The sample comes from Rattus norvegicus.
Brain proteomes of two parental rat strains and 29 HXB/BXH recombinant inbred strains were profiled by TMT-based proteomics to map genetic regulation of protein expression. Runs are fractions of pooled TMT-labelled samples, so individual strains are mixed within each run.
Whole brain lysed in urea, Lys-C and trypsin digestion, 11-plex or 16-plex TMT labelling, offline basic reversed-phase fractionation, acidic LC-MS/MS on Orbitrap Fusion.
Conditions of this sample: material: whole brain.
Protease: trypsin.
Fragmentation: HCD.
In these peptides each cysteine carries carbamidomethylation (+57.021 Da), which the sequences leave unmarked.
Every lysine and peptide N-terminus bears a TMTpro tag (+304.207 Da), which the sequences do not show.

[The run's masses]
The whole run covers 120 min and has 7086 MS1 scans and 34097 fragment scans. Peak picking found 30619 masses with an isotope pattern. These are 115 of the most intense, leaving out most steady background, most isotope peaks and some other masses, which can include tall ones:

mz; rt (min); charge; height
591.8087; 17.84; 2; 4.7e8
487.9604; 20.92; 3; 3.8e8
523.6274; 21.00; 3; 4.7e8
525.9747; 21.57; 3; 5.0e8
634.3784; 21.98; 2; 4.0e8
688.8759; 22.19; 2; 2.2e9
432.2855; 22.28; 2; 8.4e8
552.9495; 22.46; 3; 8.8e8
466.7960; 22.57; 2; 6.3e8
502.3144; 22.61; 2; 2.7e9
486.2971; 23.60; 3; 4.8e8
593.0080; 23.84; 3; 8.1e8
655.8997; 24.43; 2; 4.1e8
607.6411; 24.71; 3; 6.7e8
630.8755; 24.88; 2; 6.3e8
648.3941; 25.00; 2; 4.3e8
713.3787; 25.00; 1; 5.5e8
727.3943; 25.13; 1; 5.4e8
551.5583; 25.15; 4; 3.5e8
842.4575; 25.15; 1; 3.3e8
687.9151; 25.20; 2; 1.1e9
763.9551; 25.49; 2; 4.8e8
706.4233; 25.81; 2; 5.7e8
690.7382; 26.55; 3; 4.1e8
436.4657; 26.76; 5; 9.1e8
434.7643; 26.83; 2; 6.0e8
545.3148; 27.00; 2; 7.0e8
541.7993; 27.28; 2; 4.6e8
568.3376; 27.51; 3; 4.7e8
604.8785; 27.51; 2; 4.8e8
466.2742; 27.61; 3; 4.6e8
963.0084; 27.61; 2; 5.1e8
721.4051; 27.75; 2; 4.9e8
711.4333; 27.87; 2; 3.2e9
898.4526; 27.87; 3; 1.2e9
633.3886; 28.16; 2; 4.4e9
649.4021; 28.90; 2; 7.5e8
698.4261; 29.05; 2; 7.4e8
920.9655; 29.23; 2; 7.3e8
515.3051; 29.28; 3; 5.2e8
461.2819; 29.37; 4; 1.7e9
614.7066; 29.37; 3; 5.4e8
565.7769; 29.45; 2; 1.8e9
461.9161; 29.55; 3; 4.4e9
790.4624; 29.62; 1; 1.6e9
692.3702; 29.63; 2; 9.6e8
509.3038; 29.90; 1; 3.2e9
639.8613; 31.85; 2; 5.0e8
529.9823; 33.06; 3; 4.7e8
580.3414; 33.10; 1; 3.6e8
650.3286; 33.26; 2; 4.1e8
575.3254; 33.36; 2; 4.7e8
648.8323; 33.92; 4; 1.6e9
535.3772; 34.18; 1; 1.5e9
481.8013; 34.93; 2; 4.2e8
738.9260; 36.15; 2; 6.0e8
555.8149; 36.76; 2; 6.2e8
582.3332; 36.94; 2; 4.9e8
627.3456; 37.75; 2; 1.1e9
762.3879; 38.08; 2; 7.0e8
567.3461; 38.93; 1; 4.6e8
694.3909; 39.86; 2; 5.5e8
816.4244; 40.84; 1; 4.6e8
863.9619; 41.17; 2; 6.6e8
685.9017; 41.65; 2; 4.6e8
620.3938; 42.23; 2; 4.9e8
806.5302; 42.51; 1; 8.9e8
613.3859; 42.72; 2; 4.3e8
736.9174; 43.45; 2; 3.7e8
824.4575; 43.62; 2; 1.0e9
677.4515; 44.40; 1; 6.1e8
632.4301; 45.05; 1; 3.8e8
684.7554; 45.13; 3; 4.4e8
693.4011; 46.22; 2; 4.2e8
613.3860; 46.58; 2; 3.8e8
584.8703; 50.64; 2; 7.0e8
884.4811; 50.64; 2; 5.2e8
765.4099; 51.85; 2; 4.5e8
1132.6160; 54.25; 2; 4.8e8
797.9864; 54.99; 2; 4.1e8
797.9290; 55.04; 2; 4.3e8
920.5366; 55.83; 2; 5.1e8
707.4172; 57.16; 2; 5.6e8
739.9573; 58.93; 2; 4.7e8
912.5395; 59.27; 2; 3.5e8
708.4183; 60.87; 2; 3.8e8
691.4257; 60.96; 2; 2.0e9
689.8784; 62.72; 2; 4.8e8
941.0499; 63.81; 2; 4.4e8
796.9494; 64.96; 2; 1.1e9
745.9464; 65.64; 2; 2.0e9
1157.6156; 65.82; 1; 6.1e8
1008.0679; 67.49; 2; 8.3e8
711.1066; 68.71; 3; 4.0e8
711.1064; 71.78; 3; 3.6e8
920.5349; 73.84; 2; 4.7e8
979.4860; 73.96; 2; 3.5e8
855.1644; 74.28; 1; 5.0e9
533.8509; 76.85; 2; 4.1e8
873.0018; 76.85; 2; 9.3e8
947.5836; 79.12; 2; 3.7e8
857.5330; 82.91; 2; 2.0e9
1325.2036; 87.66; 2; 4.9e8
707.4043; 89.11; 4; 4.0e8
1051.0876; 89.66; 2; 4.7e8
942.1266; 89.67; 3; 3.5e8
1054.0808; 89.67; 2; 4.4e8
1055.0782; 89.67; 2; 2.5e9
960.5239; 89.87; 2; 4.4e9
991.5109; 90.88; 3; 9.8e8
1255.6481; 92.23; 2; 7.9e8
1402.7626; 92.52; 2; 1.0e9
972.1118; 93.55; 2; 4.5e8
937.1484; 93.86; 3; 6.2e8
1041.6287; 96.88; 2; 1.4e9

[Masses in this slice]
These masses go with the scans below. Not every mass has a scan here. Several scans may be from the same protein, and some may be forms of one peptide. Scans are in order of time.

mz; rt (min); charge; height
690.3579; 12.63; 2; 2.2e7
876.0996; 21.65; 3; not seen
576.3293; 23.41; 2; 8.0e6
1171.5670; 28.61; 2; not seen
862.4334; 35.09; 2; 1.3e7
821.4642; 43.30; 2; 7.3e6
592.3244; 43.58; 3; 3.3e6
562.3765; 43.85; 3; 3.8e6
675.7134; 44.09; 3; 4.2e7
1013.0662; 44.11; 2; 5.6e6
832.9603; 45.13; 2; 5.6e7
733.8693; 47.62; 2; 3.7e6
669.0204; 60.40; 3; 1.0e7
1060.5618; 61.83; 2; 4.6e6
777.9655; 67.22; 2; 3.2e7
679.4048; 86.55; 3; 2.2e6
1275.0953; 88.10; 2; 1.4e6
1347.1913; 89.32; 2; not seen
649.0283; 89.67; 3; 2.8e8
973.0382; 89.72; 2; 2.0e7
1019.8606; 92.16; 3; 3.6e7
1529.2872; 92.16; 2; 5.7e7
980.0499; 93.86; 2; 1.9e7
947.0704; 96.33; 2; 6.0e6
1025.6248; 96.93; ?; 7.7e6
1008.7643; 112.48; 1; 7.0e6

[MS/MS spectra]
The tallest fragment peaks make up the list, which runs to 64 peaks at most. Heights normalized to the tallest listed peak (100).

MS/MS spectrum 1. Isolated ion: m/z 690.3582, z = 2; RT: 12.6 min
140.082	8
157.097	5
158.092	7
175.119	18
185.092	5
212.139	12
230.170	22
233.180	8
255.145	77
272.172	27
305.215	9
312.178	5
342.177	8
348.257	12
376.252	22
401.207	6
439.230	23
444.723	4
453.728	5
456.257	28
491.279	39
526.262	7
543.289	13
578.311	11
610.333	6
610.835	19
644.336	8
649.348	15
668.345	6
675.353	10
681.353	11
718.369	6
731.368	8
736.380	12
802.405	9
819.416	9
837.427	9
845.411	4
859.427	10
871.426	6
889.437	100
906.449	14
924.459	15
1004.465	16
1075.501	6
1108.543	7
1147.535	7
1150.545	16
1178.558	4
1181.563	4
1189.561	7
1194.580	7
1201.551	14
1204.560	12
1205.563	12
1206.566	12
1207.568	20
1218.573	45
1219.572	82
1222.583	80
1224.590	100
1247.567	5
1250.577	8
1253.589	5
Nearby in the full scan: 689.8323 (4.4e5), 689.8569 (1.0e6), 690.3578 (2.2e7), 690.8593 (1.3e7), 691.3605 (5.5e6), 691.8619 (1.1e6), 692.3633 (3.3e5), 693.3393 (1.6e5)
Fragment annotation:
y1 175.119
y2 272.172
y4 456.257
y5 543.289
y6 644.336
y7 731.368
y8 802.405
y9 889.437
y10 1004.465
b1 376.252
b2 491.279
b3 578.311
b4 649.348
b5 736.380
b6 837.427
b7 924.459
b9 1108.543
y1-NH3 158.092
y2-NH3 255.145
y3-NH3 342.177
y4-NH3 439.230
y5-NH3 526.262
y9-H2O 871.426
b5-H2O 718.369
b6-H2O 819.416
b7-H2O 906.449
a1 348.257
precursor-H2O++ 681.353
int SP-CO 157.097
int SP 185.092
whole tag 305.215
Candidates, best first:
1) ADSASTSPSPR 99%
From: G protein-regulated inducer of neurite outgrowth 1 (Gprin1, A0A8I6AJM0)

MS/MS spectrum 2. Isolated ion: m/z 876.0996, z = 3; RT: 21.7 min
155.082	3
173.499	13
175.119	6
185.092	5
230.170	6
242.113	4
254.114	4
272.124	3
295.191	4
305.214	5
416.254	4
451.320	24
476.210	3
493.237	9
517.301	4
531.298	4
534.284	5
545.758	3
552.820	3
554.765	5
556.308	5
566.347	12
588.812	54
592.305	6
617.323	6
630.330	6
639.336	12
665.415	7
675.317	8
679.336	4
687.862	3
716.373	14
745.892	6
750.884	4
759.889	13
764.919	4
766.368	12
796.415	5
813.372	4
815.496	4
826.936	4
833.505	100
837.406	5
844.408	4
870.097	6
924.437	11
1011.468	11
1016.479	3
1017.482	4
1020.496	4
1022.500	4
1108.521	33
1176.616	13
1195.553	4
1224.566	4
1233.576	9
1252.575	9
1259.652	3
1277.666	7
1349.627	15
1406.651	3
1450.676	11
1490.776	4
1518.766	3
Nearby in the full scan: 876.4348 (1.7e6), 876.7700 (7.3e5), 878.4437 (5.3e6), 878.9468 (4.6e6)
Fragment annotation:
y1 175.119
y5 493.237
y6 592.305
y7 679.336
y8 766.368
y9 837.406
y10 924.437
y11 1011.468
y12 1108.521
y12++ 554.765
y13 1195.553
y14 1252.575
y15 1349.627
y15++ 675.317
y16 1450.676
b2++ 295.191
b4++ 416.254
b6++ 531.298
b7 1176.616
b7++ 588.812
b8 1277.666
b8++ 639.336
b9++ 687.862
b10++ 716.373
b11 1518.766
b11++ 759.889
y5-NH3 476.210
y12-H2O++ 545.758
b8-H2O 1259.652
b8-H2O++ 630.330
b11-H2O++ 750.884
a11 1490.776
precursor-H2O+++ 870.097
int PG 155.082
int SP 185.092
int PGS 242.113
int SPS-H2O 254.114
int SPS 272.124
whole tag 305.214
Candidates, best first:
1) QRLETEDTPGSPSSASSVSSGSR 98%
From: Lamin B2 (Lmnb2, D3ZLC1)

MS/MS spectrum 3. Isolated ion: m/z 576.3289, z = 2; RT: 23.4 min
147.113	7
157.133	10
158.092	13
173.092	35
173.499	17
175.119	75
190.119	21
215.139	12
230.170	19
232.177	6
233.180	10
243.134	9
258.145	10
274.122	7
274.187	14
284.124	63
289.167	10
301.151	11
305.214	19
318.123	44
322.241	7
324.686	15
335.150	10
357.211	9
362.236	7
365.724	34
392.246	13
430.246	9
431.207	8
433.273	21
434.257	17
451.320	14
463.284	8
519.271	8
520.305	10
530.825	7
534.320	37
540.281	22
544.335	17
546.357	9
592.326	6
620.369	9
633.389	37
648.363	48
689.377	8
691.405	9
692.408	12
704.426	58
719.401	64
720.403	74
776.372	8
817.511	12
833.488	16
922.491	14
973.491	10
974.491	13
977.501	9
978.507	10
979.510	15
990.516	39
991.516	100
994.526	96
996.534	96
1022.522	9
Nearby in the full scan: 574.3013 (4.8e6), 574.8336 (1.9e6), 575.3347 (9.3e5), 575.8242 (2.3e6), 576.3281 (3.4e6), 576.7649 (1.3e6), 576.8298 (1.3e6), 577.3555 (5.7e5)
Fragment annotation:
y1 175.119
y2 335.150
y4 519.271
y6 689.377
b1 362.236
b2 463.284
b3 534.320
b4 633.389
b5 704.426
b6 817.511
y1-NH3 158.092
y2-NH3 318.123
y3-NH3 431.207
whole tag 305.214
Candidates, best first:
1) GTAVAICR 99%
From: Sarcoplasmic/endoplasmic reticulum calcium ATPase 2 (Atp2a2, P11507) (or a close relative)

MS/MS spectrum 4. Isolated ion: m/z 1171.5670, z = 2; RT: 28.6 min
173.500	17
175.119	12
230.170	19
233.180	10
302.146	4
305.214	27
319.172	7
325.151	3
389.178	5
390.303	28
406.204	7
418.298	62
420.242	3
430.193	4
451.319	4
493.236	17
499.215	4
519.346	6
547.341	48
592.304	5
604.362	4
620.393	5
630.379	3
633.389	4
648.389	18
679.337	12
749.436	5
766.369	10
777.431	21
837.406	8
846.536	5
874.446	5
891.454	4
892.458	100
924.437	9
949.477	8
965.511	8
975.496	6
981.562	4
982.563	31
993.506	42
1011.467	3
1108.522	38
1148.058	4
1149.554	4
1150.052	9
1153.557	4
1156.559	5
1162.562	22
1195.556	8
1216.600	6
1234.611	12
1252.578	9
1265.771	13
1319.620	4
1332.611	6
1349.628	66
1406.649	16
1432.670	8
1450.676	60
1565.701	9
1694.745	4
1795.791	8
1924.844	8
Relative to scan 2, this peptide measures about 284.16 Da lighter. Shared peaks include that scan's y9, y10, y11, y12, y13, y14, y15 and y16. Moved by the same mass: that scan's b7 to 892.458 (b5 here), b8 to 993.506 (b6 here), b11 to 1234.611 (b9 here).
Fragment annotation:
y1 175.119
y3 319.172
y4 406.204
y5 493.236
y6 592.304
y7 679.337
y8 766.369
y9 837.406
y10 924.437
y11 1011.467
y12 1108.522
y13 1195.556
y14 1252.578
y15 1349.628
y16 1450.676
y17 1565.701
y18 1694.745
y19 1795.791
y20 1924.844
b1 418.298
b2 547.341
b3 648.389
b4 777.431
b5 892.458
b6 993.506
b9 1234.611
y3-NH3 302.146
y4-NH3 389.178
y15-NH3 1332.611
y16-H2O 1432.670
b3-H2O 630.379
b5-H2O 874.446
b6-H2O 975.496
b9-H2O 1216.600
a1 390.303
a2 519.346
a3 620.393
a4 749.436
a6 965.511
precursor-H2O++ 1162.562
int PSSAS 430.193
whole tag 305.214
Candidates, best first:
1) LETEDTPGSPSSASSVSSGSR 99%
From: Lamin B2 (Lmnb2, D3ZLC1)

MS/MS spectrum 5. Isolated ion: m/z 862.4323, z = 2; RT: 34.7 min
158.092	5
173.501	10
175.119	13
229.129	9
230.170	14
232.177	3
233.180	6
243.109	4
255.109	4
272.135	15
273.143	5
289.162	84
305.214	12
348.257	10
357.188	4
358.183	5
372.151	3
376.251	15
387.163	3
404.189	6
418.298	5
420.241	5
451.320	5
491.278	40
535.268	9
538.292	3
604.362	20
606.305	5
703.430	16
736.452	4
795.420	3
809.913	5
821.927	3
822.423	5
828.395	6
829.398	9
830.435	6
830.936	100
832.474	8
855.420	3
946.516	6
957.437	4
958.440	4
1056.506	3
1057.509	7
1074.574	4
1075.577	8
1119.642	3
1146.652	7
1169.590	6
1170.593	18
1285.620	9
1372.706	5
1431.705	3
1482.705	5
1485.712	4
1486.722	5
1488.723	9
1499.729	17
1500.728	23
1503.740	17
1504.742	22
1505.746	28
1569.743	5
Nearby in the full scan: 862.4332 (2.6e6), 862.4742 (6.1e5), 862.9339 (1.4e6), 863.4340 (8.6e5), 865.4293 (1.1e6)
Fragment annotation:
y1 175.119
y2 289.162
y3 404.189
b1 376.251
b2 491.278
b3 604.362
b4 703.430
b5 832.474
b6 946.516
b7 1074.574
y1-NH3 158.092
y2-NH3 272.135
y3-NH3 387.163
y7-CH4SO 828.395
y8-CH4SO 957.437
y9-CH4SO 1056.506
y10-CH4SO 1169.590
a1 348.257
precursor-CH4SO++ 830.435
int ENQ 372.151
whole tag 305.214
y8-CH4SO 13C 958.440
Candidates, best first:
1) ADIVENQVM[Oxidation]DNR 99%
From: Glutathione S-transferase Mu 1 (Gstm1, P04905)

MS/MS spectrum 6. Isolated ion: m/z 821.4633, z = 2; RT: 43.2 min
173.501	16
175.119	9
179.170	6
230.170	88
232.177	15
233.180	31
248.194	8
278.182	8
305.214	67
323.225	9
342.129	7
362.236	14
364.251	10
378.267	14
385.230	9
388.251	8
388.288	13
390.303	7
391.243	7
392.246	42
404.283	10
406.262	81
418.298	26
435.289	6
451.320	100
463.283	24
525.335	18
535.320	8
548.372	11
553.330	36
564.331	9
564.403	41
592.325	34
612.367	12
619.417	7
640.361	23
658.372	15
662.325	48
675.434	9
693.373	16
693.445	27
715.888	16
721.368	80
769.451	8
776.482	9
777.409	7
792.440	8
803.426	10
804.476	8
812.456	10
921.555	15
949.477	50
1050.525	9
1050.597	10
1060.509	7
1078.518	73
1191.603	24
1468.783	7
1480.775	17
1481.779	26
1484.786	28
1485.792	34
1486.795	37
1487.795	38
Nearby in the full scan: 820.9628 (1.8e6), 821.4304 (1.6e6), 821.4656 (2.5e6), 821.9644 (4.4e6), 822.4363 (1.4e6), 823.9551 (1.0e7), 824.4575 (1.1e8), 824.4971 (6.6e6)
Fragment annotation:
y1 451.320
y2 564.403
y3 693.445
y5 921.555
y6 1050.597
b1 392.246
b2 463.283
b3 592.325
b4 721.368
b6 949.477
b7 1078.518
b8 1191.603
y3-H2O 675.434
y4-H2O 804.476
b7-H2O 1060.509
a1 364.251
a2 435.289
a3 564.331
a4 693.373
a7 1050.525
precursor-H2O++ 812.456
whole tag 305.214
Candidates, best first:
1) SAEEVEEIK 99%
From: Peptidyl-prolyl cis-trans isomerase (Ppil4, D4AEG3)

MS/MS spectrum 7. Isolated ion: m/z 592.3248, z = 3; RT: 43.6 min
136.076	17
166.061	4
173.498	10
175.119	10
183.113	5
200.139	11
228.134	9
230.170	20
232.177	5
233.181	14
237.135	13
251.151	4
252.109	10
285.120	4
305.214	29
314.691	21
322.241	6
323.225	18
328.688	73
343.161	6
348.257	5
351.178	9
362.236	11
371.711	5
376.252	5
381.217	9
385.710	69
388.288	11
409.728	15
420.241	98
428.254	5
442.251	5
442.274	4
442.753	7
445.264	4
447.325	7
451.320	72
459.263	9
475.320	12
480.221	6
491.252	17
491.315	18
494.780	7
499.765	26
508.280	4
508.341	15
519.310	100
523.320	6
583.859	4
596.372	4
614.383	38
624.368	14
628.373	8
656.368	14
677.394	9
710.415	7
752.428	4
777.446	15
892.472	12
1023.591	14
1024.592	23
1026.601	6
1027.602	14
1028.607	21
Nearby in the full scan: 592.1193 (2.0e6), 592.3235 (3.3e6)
Fragment annotation:
y1 451.320
y2 614.383
y3 777.446
y4 892.472
b1 420.241
b2 519.310
b3 656.368
b3++ 328.688
b4++ 385.710
b5++ 442.251
b6++ 499.765
y2-H2O 596.372
b6-NH3++ 491.252
a2 491.315
a3 628.373
int NL-CO 200.139
int NL 228.134
int VH 237.135
int HN 252.109
int NLD 343.161
int VHN 351.178
int HNLD 480.221
Imm-Y 136.076
whole tag 305.214
Candidates, best first:
1) DVHNLDYYK 99%
From: Fibroblast growth factor receptor (Fgfr3, A0A0G2K210)

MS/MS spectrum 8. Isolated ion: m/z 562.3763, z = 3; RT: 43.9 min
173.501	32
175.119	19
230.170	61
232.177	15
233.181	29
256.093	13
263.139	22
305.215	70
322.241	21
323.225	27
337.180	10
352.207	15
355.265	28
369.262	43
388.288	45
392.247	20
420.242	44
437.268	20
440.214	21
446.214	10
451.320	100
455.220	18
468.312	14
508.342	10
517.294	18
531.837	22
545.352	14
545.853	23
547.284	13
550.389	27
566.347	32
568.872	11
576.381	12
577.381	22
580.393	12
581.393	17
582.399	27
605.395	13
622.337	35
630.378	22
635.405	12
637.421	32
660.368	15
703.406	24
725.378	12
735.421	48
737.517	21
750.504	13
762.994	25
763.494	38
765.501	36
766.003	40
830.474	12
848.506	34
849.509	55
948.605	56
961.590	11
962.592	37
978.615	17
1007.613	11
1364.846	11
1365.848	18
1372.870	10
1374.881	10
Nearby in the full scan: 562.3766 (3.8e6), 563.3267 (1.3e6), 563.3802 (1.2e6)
Fragment annotation:
y1 451.320
y2 550.389
y3 637.421
y4 750.504
y6 948.605
b1 737.517
b1++ 369.262
b3++ 468.312
whole tag 305.215
Candidates, best first:
1) KPTISVK 95%
From: ATP-binding cassette sub-family A member 2 (Abca2, Q9ESR9)

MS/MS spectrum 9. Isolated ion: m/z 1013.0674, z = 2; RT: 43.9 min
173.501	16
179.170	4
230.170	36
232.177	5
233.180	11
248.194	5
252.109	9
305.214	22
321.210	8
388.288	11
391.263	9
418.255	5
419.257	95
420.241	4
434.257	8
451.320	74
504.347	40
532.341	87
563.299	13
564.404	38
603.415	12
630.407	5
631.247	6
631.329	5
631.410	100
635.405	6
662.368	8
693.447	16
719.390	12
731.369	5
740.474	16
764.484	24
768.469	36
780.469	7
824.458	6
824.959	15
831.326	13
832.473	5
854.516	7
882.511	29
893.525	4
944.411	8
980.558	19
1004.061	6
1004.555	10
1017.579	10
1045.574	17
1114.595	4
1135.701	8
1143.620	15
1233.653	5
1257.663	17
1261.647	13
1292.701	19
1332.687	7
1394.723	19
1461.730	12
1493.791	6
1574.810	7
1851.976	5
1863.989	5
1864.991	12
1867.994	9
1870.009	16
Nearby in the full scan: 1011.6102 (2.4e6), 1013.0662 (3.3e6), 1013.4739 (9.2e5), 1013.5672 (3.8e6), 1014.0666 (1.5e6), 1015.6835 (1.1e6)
Fragment annotation:
y1 451.320
y2 564.404
y3 693.447
y4 764.484
y5 893.525
y6 980.558
y7 1143.620
y8 1257.663
y9 1394.723
y10 1493.791
b1 419.257
b2 532.341
b3 631.410
b4 768.469
b5 882.511
b6 1045.574
b8 1261.647
b8++ 631.329
b9 1332.687
b10 1461.730
b10++ 731.369
b11 1574.810
b7-H2O 1114.595
a1 391.263
a2 504.347
a3 603.415
a4 740.474
a5 854.516
a6 1017.579
a8 1233.653
precursor-H2O++ 1004.061
precursor-NH3++ 1004.555
int HN 252.109
whole tag 305.214
Candidates, best first:
1) NIVHNYSEAEIK 99%
From: Epsin-3 (Epn3, Q4V882) (or a close relative)

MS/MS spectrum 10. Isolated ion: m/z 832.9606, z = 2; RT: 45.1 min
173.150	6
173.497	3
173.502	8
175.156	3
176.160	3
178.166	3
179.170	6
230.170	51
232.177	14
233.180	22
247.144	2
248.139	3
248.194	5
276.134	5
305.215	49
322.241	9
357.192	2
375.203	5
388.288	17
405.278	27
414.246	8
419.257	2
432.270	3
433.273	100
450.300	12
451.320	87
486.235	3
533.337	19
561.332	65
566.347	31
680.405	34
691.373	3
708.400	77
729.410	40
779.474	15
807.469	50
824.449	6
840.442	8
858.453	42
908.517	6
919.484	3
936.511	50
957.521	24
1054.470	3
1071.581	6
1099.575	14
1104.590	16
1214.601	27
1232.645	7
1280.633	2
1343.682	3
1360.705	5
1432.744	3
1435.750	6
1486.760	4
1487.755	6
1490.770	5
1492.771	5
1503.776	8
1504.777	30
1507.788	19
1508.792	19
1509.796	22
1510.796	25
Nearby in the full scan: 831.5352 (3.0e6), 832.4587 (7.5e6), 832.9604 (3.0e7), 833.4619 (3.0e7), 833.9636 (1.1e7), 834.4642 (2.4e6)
Fragment annotation:
y1 451.320
y2 566.347
y3 729.410
y4 858.453
y5 957.521
y6 1104.590
y7 1232.645
b1 433.273
b2 561.332
b3 708.400
b4 807.469
b5 936.511
b6 1099.575
b7 1214.601
y4-H2O 840.442
b3-NH3 691.373
b5-NH3 919.484
a1 405.278
a2 533.337
a3 680.405
a4 779.474
a5 908.517
a6 1071.581
precursor-NH3++ 824.449
int FV 247.144
int QF-CO 248.139
int QF 276.134
int QFV 375.203
whole tag 305.215
Candidates, best first:
1) QQFVEYDK 99%
From: Reticulocalbin-2 (Rcn2, Q62703)

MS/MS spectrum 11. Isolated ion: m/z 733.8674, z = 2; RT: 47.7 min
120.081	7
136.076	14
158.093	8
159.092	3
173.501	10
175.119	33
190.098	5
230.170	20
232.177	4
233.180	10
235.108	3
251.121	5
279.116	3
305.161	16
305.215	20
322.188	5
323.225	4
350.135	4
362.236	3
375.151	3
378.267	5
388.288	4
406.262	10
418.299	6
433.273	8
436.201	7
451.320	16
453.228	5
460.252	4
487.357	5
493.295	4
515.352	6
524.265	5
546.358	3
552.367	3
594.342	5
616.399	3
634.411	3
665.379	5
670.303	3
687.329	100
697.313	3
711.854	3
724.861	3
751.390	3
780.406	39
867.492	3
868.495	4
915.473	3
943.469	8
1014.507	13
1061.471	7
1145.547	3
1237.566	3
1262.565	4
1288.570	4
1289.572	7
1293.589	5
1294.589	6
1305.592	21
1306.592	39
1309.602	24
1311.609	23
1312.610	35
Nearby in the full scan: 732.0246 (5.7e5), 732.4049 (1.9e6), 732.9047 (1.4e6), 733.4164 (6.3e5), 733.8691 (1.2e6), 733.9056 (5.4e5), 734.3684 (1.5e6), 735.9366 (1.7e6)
Fragment annotation:
y1 175.119
y2 322.188
y3 453.228
y4 524.265
y5 687.329
y9 1061.471
b1 406.262
b2 493.295
b3 594.342
b4 665.379
b5 780.406
b6 943.469
b7 1014.507
b8 1145.547
y1-NH3 158.093
y2-NH3 305.161
y3-NH3 436.201
y5-NH3 670.303
a1 378.267
a6 915.473
precursor-H2O++ 724.861
int YA 235.108
int MF-CO 251.121
int MF 279.116
int ADY 350.135
int STAD 375.151
Imm-F 120.081
Imm-Y 136.076
whole tag 305.215
Candidates, best first:
1) TSTADYAMFR 99%
From: Fibrinogen gamma chain (Fgg, P02680)

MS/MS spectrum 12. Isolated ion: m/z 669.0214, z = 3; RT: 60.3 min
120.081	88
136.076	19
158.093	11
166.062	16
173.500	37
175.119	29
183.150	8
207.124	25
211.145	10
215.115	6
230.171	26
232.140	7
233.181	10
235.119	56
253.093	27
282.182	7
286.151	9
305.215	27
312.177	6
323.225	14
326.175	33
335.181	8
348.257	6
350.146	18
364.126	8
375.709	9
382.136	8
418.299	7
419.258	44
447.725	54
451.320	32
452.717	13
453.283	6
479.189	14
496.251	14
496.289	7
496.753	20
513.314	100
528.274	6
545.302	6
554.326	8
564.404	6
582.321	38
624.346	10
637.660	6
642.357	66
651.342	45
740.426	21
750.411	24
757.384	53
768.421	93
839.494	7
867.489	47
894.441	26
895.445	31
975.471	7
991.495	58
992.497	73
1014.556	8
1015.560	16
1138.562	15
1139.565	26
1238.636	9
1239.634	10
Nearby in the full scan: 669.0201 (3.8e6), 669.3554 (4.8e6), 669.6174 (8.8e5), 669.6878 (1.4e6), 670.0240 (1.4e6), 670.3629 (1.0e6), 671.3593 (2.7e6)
Fragment annotation:
y1 175.119
y2 232.140
y5 513.314
y6 642.357
y7 757.384
y8 894.441
y8++ 447.725
y9 991.495
y9++ 496.251
y10 1138.562
b1 419.258
b2 582.321
b4 768.421
b5 867.489
b6 1014.556
y1-NH3 158.093
y2-NH3 215.115
y3-NH3 286.151
y5-NH3 496.289
y6-H2O 624.346
b3-H2O 651.342
b4-H2O 750.411
a2 554.326
a4 740.426
a5 839.494
int PL-CO 183.150
int PH-CO 207.124
int PL 211.145
int PH 235.119
int HD 253.093
int PLA 282.182
int PHD 350.146
int HDE-H2O 364.126
int HDE 382.136
int PHDE 479.189
Imm-F 120.081
Imm-Y 136.076
whole tag 305.215
Candidates, best first:
1) NYSVVFPHDEPLAGR 99%
From: Sarcosine dehydrogenase, mitochondrial (Sardh, Q64380)

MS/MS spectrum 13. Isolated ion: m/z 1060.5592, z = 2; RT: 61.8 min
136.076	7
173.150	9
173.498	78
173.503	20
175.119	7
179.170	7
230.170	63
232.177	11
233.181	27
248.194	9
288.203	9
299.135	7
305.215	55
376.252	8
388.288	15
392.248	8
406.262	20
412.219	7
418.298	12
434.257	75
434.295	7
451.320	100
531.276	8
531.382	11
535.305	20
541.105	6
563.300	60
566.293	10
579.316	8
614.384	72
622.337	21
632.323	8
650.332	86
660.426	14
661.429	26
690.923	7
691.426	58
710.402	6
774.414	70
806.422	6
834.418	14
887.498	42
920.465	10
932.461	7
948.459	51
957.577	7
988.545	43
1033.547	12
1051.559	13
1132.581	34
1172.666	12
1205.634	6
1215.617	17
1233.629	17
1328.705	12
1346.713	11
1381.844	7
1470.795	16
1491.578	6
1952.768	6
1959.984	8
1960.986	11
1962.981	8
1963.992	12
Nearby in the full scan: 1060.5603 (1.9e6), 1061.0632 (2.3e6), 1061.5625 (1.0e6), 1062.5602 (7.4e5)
Fragment annotation:
y1 451.320
y2 614.384
y3 774.414
y4 887.498
y5 988.545
y7 1172.666
y10 1470.795
b1 434.257
b2 563.300
b3 650.332
b5 834.418
b6 948.459
b8 1132.581
b9 1233.629
b10 1346.713
y1-NH3 434.295
b3-H2O 632.323
b9-H2O 1215.617
b10-H2O 1328.705
a1 406.262
a2 535.305
a3 622.337
a5 806.422
a6 920.465
a9 1205.634
precursor-H2O++ 1051.559
int PSN 299.135
int PSNL 412.219
Imm-Y 136.076
whole tag 305.215
Candidates, best first:
1) EESPSNLATLCYK 99%
From: HID1 domain containing (Hid1, D4A0C3)

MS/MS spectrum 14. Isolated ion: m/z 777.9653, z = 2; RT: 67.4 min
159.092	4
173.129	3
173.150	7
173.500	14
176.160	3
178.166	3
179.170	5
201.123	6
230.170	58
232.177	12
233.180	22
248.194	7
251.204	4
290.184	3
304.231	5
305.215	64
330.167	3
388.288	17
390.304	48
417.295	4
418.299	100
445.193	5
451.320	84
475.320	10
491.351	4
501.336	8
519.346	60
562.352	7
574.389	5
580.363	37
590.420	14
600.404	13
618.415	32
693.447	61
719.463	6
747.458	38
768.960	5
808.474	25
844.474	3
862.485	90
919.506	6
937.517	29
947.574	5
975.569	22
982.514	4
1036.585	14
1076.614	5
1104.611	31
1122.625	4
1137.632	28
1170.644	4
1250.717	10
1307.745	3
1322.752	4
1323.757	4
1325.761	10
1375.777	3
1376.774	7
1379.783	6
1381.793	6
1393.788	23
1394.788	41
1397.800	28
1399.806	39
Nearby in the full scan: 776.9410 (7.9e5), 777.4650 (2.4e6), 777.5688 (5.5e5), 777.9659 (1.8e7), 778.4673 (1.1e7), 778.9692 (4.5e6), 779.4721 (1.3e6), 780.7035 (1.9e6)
Fragment annotation:
y1 451.320
y2 580.363
y3 693.447
y4 808.474
y5 937.517
y6 1036.585
y7 1137.632
b1 418.299
b2 519.346
b3 618.415
b4 747.458
b5 862.485
b6 975.569
b7 1104.611
y2-H2O 562.352
y5-H2O 919.506
b2-H2O 501.336
b3-H2O 600.404
b5-H2O 844.474
a1 390.304
a2 491.351
a3 590.420
a4 719.463
a6 947.574
a7 1076.614
precursor-H2O++ 768.960
int TV-CO 173.129
int TV 201.123
int TVE 330.167
int TVED 445.193
whole tag 305.215
Candidates, best first:
1) LTVEDLEK 99%
From: Microtubule-associated protein RP/EB family member 1 (Mapre1, Q66HR2)

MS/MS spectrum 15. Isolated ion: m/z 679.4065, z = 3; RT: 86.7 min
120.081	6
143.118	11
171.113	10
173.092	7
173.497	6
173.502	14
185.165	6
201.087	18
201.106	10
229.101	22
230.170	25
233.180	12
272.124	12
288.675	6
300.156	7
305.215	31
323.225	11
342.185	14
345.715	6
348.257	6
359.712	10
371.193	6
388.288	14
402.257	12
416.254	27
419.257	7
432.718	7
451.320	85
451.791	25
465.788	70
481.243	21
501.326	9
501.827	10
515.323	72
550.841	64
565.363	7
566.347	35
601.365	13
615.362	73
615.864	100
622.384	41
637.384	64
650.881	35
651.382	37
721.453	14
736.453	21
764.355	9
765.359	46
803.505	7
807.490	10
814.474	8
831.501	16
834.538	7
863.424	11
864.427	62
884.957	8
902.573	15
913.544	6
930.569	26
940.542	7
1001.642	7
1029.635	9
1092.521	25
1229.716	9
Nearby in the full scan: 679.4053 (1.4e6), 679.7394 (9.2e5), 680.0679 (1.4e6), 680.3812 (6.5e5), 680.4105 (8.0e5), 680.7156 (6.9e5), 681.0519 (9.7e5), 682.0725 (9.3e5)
Fragment annotation:
y1 451.320
y2 566.347
y3 637.384
y4 736.453
y5 807.490
b2++ 288.675
b4++ 359.712
b5 831.501
b5++ 416.254
b6 930.569
b6++ 465.788
b7 1029.635
b7++ 515.323
b8++ 550.841
b9 1229.716
b9++ 615.362
b10++ 650.881
y10-NH3++ 651.382
b5-NH3 814.474
b6-NH3 913.544
a5 803.505
a6 902.573
a7 1001.642
int VA-CO 143.118
int VA 171.113
int AE-CO 173.092
int AE 201.087
int AEA 272.124
int VAE 300.156
int DAAL 371.193
whole tag 305.215
b9++ 13C 615.864
Candidates, best first:
1) RDAALVVAEAVADK 99%
From: Ran GTPase-activating protein 1 (Rangap1, A0A0G2K5R3)
Apparently also in the isolation window: DTEDVPMILVGNK (3+), giving y2 565.363, y3 622.384, y4 721.453, b4 765.359, y5 834.538, b5 864.427, b7 1092.521

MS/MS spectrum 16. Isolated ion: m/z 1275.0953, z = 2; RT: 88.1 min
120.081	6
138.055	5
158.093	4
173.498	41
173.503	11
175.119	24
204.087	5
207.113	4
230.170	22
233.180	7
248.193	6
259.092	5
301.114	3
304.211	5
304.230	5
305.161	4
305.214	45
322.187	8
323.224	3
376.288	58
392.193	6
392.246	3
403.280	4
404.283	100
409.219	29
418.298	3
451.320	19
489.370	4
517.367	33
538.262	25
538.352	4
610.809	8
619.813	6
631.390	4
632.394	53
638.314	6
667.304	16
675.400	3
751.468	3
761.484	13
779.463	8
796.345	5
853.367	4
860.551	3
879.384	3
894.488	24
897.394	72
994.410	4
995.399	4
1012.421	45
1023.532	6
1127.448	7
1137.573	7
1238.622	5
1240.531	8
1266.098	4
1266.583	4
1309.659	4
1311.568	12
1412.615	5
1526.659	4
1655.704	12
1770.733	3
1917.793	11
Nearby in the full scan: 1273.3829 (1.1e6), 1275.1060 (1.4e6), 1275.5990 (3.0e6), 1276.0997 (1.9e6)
Fragment annotation:
y1 175.119
y2 322.187
y3 409.219
y4 538.262
y5 667.304
y6 796.345
y7 897.394
y8 1012.421
y9 1127.448
y10 1240.531
y11 1311.568
y12 1412.615
y13 1526.659
y14 1655.704
y15 1770.733
y16 1917.793
b1 404.283
b2 517.367
b3 632.394
b4 779.463
b5 894.488
b6 1023.532
b7 1137.573
b8 1238.622
b9 1309.659
y1-NH3 158.093
y2-NH3 305.161
y3-NH3 392.193
y7-H2O 879.384
y8-H2O 994.410
y8-NH3 995.399
a1 376.288
a2 489.370
a4 751.468
precursor-H2O++ 1266.098
precursor-NH3++ 1266.583
int EE 259.092
Imm-F 120.081
whole tag 305.214
Candidates, best first:
1) VIDFDENTALDDTEEESFR 99%
From: Reticulocalbin-2 (Rcn2, Q62703)

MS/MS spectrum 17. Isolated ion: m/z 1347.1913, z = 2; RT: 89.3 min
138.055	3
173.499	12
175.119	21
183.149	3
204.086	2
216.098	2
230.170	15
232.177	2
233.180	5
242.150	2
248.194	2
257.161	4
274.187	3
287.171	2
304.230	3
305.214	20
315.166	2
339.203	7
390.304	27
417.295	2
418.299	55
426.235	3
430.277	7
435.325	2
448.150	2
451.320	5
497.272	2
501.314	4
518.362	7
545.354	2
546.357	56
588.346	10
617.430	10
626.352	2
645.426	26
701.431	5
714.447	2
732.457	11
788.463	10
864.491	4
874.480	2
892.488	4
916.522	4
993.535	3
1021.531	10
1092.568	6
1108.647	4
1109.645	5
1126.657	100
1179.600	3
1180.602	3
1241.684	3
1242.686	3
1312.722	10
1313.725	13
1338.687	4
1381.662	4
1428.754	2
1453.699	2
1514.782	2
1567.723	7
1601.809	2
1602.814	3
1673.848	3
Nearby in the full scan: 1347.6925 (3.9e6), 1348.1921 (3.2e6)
Fragment annotation:
y1 175.119
y2 274.187
y4 430.277
y5 501.314
y6 588.346
y7 701.431
y8 788.463
y9 916.522
y11 1126.657
y12 1241.684
y13 1312.722
y15 1514.782
y16 1601.809
b1 418.299
b2 546.357
b3 645.426
b4 732.457
b5 892.488
b6 1021.531
b7 1092.568
b8 1179.600
b10 1381.662
b12 1567.723
y2-NH3 257.161
y11-H2O 1108.647
b4-H2O 714.447
b5-H2O 874.480
a1 390.304
a2 518.362
a3 617.430
a5 864.491
a6 993.535
precursor-NH3++ 1338.687
int QS 216.098
int LQ 242.150
int QVS 315.166
int PLQ 339.203
int PLQS 426.235
int SCEA 448.150
int PLQSLS 626.352
whole tag 305.214
y11-H2O 13C 1109.645
b8 13C 1180.602
y12 13C 1242.686
y13 13C 1313.725
y16 13C 1602.814
Candidates, best first:
1) LQVSCEASSDADPLQSLSAGVVR 99%
From: RCG20739, isoform CRA_b (Gon7, A6JEL5)

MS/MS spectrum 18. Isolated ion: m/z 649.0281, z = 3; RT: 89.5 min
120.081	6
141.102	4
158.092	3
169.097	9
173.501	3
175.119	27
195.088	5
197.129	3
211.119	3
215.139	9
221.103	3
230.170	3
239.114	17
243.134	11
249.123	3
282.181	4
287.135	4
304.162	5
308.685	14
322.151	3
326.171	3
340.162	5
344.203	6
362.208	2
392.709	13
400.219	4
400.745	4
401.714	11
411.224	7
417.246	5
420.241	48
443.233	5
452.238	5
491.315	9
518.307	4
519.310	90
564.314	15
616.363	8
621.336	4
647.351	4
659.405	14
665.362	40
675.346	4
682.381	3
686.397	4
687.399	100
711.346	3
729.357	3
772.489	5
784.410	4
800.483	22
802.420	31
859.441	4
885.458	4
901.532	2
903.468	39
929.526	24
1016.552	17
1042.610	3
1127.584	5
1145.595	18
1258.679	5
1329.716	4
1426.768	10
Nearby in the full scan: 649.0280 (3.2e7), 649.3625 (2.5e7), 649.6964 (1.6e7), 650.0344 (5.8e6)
Fragment annotation:
y1 175.119
y2 304.162
y3 417.246
y4 564.314
y5 665.362
y6 802.420
y6++ 401.714
y7 903.468
y7++ 452.238
y8 1016.552
y9 1145.595
y10 1258.679
y11 1329.716
y12 1426.768
b1 420.241
b2 519.310
b3 616.363
b4 687.399
b5 800.483
b6 929.526
b7 1042.610
y1-NH3 158.092
y2-NH3 287.135
y3-NH3 400.219
y5-H2O 647.351
y6-H2O 784.410
y6-H2O++ 392.709
y7-H2O 885.458
y7-H2O++ 443.233
y9-H2O 1127.584
y10-NH3++ 621.336
b10-H2O++ 682.381
a2 491.315
a4 659.405
a5 772.489
a6 901.532
int PA-CO 141.102
int PA 169.097
int VP 197.129
int TH-CO 211.119
int IT 215.139
int TH-H2O 221.103
int TH 239.114
int IE 243.134
int TF 249.123
int PAI 282.181
int THT-H2O 322.151
int THT 340.162
int TFL 362.208
int PAIE 411.224
Imm-F 120.081
Candidates, best first:
1) DVPAIEITHTFLER 99%
From: Amine oxidase [flavin-containing] A (Maoa, P21396)

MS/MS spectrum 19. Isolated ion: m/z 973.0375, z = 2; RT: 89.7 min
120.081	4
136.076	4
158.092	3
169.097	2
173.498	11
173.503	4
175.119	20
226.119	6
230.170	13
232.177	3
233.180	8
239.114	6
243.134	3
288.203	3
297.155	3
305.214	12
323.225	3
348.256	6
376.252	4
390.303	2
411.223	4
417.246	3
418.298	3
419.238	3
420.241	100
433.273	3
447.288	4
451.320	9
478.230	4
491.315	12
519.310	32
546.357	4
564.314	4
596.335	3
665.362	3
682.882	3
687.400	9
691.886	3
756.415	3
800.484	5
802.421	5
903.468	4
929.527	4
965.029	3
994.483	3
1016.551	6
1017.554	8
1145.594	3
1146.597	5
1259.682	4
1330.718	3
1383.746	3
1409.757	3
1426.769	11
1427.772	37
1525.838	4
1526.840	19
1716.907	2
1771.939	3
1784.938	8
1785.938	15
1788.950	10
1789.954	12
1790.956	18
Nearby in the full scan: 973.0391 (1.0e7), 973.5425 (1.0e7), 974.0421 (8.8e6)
Same neutral mass as scan 18, at another charge and at about the same time. Recurring here: scan 18's y3, y4, y5, y6, y7, y8, y9 and y12.
Fragment annotation:
y1 175.119
y3 417.246
y4 564.314
y5 665.362
y6 802.421
y7 903.468
y8 1016.551
y9 1145.594
y12 1426.769
y13 1525.838
b1 420.241
b2 519.310
b4 687.400
b5 800.484
b6 929.527
y1-NH3 158.092
a2 491.315
int PA 169.097
int TH 239.114
int IE 243.134
int PAIE 411.223
Imm-F 120.081
whole tag 305.214
Candidates, best first:
1) DVPAIEITHTFLER 99%
From: Amine oxidase [flavin-containing] A (Maoa, P21396)

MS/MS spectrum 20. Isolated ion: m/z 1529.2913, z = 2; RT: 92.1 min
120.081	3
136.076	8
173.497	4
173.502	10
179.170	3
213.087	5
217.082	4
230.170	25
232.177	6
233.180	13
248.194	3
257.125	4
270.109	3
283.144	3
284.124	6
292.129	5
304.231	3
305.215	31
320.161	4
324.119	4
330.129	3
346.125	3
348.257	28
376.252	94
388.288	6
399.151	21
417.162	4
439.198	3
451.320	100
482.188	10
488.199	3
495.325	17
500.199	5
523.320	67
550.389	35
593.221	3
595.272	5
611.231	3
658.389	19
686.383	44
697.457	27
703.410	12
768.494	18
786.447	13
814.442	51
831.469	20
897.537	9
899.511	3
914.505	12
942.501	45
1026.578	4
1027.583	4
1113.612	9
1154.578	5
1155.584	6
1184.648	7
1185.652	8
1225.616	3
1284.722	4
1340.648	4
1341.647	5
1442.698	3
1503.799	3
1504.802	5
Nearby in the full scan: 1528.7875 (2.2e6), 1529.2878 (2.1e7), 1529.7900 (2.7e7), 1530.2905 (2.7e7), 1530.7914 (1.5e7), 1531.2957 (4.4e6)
Fragment annotation:
y1 451.320
y2 550.389
y3 697.457
y4 768.494
y5 897.537
y6 1026.578
y7 1113.612
y8 1184.648
y11 1503.799
b1 376.252
b2 523.320
b3 686.383
b4 814.442
b5 942.501
b7 1154.578
b8 1225.616
b9 1340.648
a1 348.257
a2 495.325
a3 658.389
a4 786.447
a5 914.505
int PD 213.087
int DT 217.082
int QQ 257.125
int PDA 284.124
int YQ 292.129
int GYV 320.161
int EEA 330.129
int SEE 346.125
int PDAD 399.151
int ASEE 417.162
int FYQ 439.198
int PDADT 500.199
Imm-F 120.081
Imm-Y 136.076
whole tag 305.215
y6 13C 1027.583
b7 13C 1155.584
y8 13C 1185.652
b9 13C 1341.647
y11 13C 1504.802
Candidates, best first:
1) AFYQQPDADTIGYVASEEAFVK 99%
From: Clathrin light chain B (Cltb, P08082)

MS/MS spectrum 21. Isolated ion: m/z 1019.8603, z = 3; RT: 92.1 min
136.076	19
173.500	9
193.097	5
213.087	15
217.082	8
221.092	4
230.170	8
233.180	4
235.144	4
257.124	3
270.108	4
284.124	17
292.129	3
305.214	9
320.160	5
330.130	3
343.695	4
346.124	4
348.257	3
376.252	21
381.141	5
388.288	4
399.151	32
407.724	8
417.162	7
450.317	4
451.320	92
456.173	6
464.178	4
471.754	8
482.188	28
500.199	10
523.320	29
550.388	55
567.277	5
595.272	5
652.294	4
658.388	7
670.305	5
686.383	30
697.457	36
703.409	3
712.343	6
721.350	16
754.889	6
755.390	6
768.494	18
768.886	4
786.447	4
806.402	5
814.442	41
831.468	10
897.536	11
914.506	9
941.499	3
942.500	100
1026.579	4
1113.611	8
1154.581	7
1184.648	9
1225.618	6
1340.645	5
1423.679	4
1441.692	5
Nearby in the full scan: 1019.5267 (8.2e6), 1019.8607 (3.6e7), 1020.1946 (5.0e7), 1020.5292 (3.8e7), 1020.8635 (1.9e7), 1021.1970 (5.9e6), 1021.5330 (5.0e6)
Same neutral mass as scan 20, at another charge and at about the same time. The peaks in common include that scan's y1, y2, y3, y4, y5, y6, y7 and y8.
Fragment annotation:
y1 451.320
y2 550.388
y3 697.457
y4 768.494
y5 897.536
y6 1026.579
y7 1113.611
y8 1184.648
b1 376.252
b2 523.320
b3 686.383
b4 814.442
b5 942.500
b7 1154.581
b8 1225.618
b9 1340.645
b10 1441.692
b10-H2O 1423.679
a1 348.257
a3 658.388
a4 786.447
a5 914.506
int GY-CO 193.097
int PD 213.087
int DT 217.082
int GY 221.092
int QQ 257.124
int PDA 284.124
int YQ 292.129
int GYV 320.160
int EEA 330.130
int SEE 346.124
int PDAD 399.151
int ASEE 417.162
int PDADT 500.199
Imm-Y 136.076
whole tag 305.214
Candidates, best first:
1) AFYQQPDADTIGYVASEEAFVK 99%
From: Clathrin light chain B (Cltb, P08082)

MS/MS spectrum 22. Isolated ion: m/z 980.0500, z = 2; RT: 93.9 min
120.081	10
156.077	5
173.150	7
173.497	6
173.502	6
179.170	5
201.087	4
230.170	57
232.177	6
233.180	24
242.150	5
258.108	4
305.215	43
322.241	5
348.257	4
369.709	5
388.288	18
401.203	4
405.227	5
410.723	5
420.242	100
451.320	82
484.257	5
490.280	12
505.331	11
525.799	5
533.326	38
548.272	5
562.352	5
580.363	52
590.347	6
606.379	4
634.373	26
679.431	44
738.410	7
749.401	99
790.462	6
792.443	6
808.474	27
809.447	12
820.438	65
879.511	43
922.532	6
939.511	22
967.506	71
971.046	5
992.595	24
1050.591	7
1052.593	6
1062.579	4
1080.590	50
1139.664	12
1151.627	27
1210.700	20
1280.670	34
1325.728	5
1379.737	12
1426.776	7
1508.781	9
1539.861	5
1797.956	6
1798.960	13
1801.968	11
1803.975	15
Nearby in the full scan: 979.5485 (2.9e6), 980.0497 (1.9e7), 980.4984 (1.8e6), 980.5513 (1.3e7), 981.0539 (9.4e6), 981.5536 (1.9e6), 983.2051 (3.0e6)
Fragment annotation:
y1 451.320
y2 580.363
y3 679.431
y4 808.474
y5 879.511
y6 992.595
y7 1139.664
y8 1210.700
y9 1325.728
y10 1426.776
y11 1539.861
b1 420.242
b2 533.326
b3 634.373
b4 749.401
b5 820.438
b6 967.506
b7 1080.590
b8 1151.627
b9 1280.670
b10 1379.737
b11 1508.781
y2-H2O 562.352
y4-H2O 790.462
b7-H2O 1062.579
a2 505.331
a3 606.379
a5 792.443
a6 939.511
a7 1052.593
precursor-H2O++ 971.046
int AE 201.087
int LTDA 401.203
Imm-F 120.081
whole tag 305.215
Candidates, best first:
1) DLTDAFLAEVEK 99%
From: Cytochrome P450 2D4 (Cyp2d4, Q64680)

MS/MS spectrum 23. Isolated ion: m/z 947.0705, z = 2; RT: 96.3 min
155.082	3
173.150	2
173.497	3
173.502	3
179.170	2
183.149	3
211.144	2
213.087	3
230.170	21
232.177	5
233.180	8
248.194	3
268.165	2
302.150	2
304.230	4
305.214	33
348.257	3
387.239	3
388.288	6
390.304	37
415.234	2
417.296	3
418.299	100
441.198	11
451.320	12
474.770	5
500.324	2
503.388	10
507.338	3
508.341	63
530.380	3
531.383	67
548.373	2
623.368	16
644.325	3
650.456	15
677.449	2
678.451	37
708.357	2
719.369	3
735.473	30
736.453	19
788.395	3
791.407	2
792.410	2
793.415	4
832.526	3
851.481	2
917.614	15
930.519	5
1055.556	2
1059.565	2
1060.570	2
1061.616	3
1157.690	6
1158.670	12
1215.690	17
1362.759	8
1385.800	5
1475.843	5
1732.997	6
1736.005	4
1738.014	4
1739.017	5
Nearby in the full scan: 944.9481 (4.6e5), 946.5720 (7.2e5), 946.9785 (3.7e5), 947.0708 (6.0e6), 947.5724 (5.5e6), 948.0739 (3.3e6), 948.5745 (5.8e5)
Fragment annotation:
y1 451.320
y2 508.341
y3 623.368
y4 736.453
y5 851.481
y6++ 474.770
y7 1061.616
y8 1158.670
y9 1215.690
y10 1362.759
y11 1475.843
b1 418.299
b2 531.383
b3 678.451
b4 735.473
b5 832.526
b8 1157.690
b10 1385.800
y6-H2O 930.519
a1 390.304
a2 503.388
a3 650.456
int GP 155.082
int PL-CO 183.149
int PL 211.144
int PD 213.087
int GPL 268.165
int FGP 302.150
int LFGP 415.234
int PDLD 441.198
whole tag 305.214
Candidates, best first:
1) LLFGPLPDLDGK 99%
From: ATP-binding cassette sub-family A member 2 (Abca2, Q9ESR9)

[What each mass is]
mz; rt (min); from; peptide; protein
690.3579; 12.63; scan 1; ADSASTSPSPR; Gprin1
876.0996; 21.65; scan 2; QRLETEDTPGSPSSASSVSSGSR; Lmnb2
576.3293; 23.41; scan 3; GTAVAICR; Atp2a2 (or a close relative)
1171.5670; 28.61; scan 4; LETEDTPGSPSSASSVSSGSR; Lmnb2
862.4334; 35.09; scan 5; ADIVENQVM[Oxidation]DNR; Gstm1
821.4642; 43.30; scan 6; SAEEVEEIK; Ppil4
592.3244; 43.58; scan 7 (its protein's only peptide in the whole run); DVHNLDYYK; Fgfr3 (rests on one peptide)
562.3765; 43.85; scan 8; KPTISVK; Abca2
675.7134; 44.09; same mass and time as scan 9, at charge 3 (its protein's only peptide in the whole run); NIVHNYSEAEIK; Epn3 (or a close relative) (rests on one peptide)
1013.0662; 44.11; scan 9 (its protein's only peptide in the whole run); NIVHNYSEAEIK; Epn3 (or a close relative) (rests on one peptide)
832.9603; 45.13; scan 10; QQFVEYDK; Rcn2
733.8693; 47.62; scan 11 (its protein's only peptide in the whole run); TSTADYAMFR; Fgg (rests on one peptide)
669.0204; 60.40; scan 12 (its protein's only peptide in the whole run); NYSVVFPHDEPLAGR; Sardh (rests on one peptide)
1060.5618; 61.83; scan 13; EESPSNLATLCYK; Hid1
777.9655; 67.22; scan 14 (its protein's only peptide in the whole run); LTVEDLEK; Mapre1 (rests on one peptide)
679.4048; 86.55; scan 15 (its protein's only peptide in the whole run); RDAALVVAEAVADK; Rangap1 (rests on one peptide)
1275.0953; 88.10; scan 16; VIDFDENTALDDTEEESFR; Rcn2
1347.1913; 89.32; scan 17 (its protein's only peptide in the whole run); LQVSCEASSDADPLQSLSAGVVR; Gon7 (rests on one peptide)
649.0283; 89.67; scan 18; DVPAIEITHTFLER; Maoa
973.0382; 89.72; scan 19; DVPAIEITHTFLER; Maoa
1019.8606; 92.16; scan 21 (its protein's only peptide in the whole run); AFYQQPDADTIGYVASEEAFVK; Cltb (rests on one peptide)
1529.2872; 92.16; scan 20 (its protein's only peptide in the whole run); AFYQQPDADTIGYVASEEAFVK; Cltb (rests on one peptide)
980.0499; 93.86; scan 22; DLTDAFLAEVEK; Cyp2d4
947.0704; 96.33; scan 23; LLFGPLPDLDGK; Abca2
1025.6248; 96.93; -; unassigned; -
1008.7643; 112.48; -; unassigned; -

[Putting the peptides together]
- Scans 2 and 4: 2 peptides of Lamin B2 (Lmnb2, D3ZLC1). These scans cover residues 437-459 of its 640 residues.
- Scans 8 and 23: 2 peptides of ATP-binding cassette sub-family A member 2 (Abca2, Q9ESR9). These scans cover residues 46-52 and 192-203 of its 2434 residues.
- Scans 10 and 16: 2 peptides of Reticulocalbin-2 (Rcn2, Q62703). These scans cover residues 107-114 and 133-151 of its 320 residues.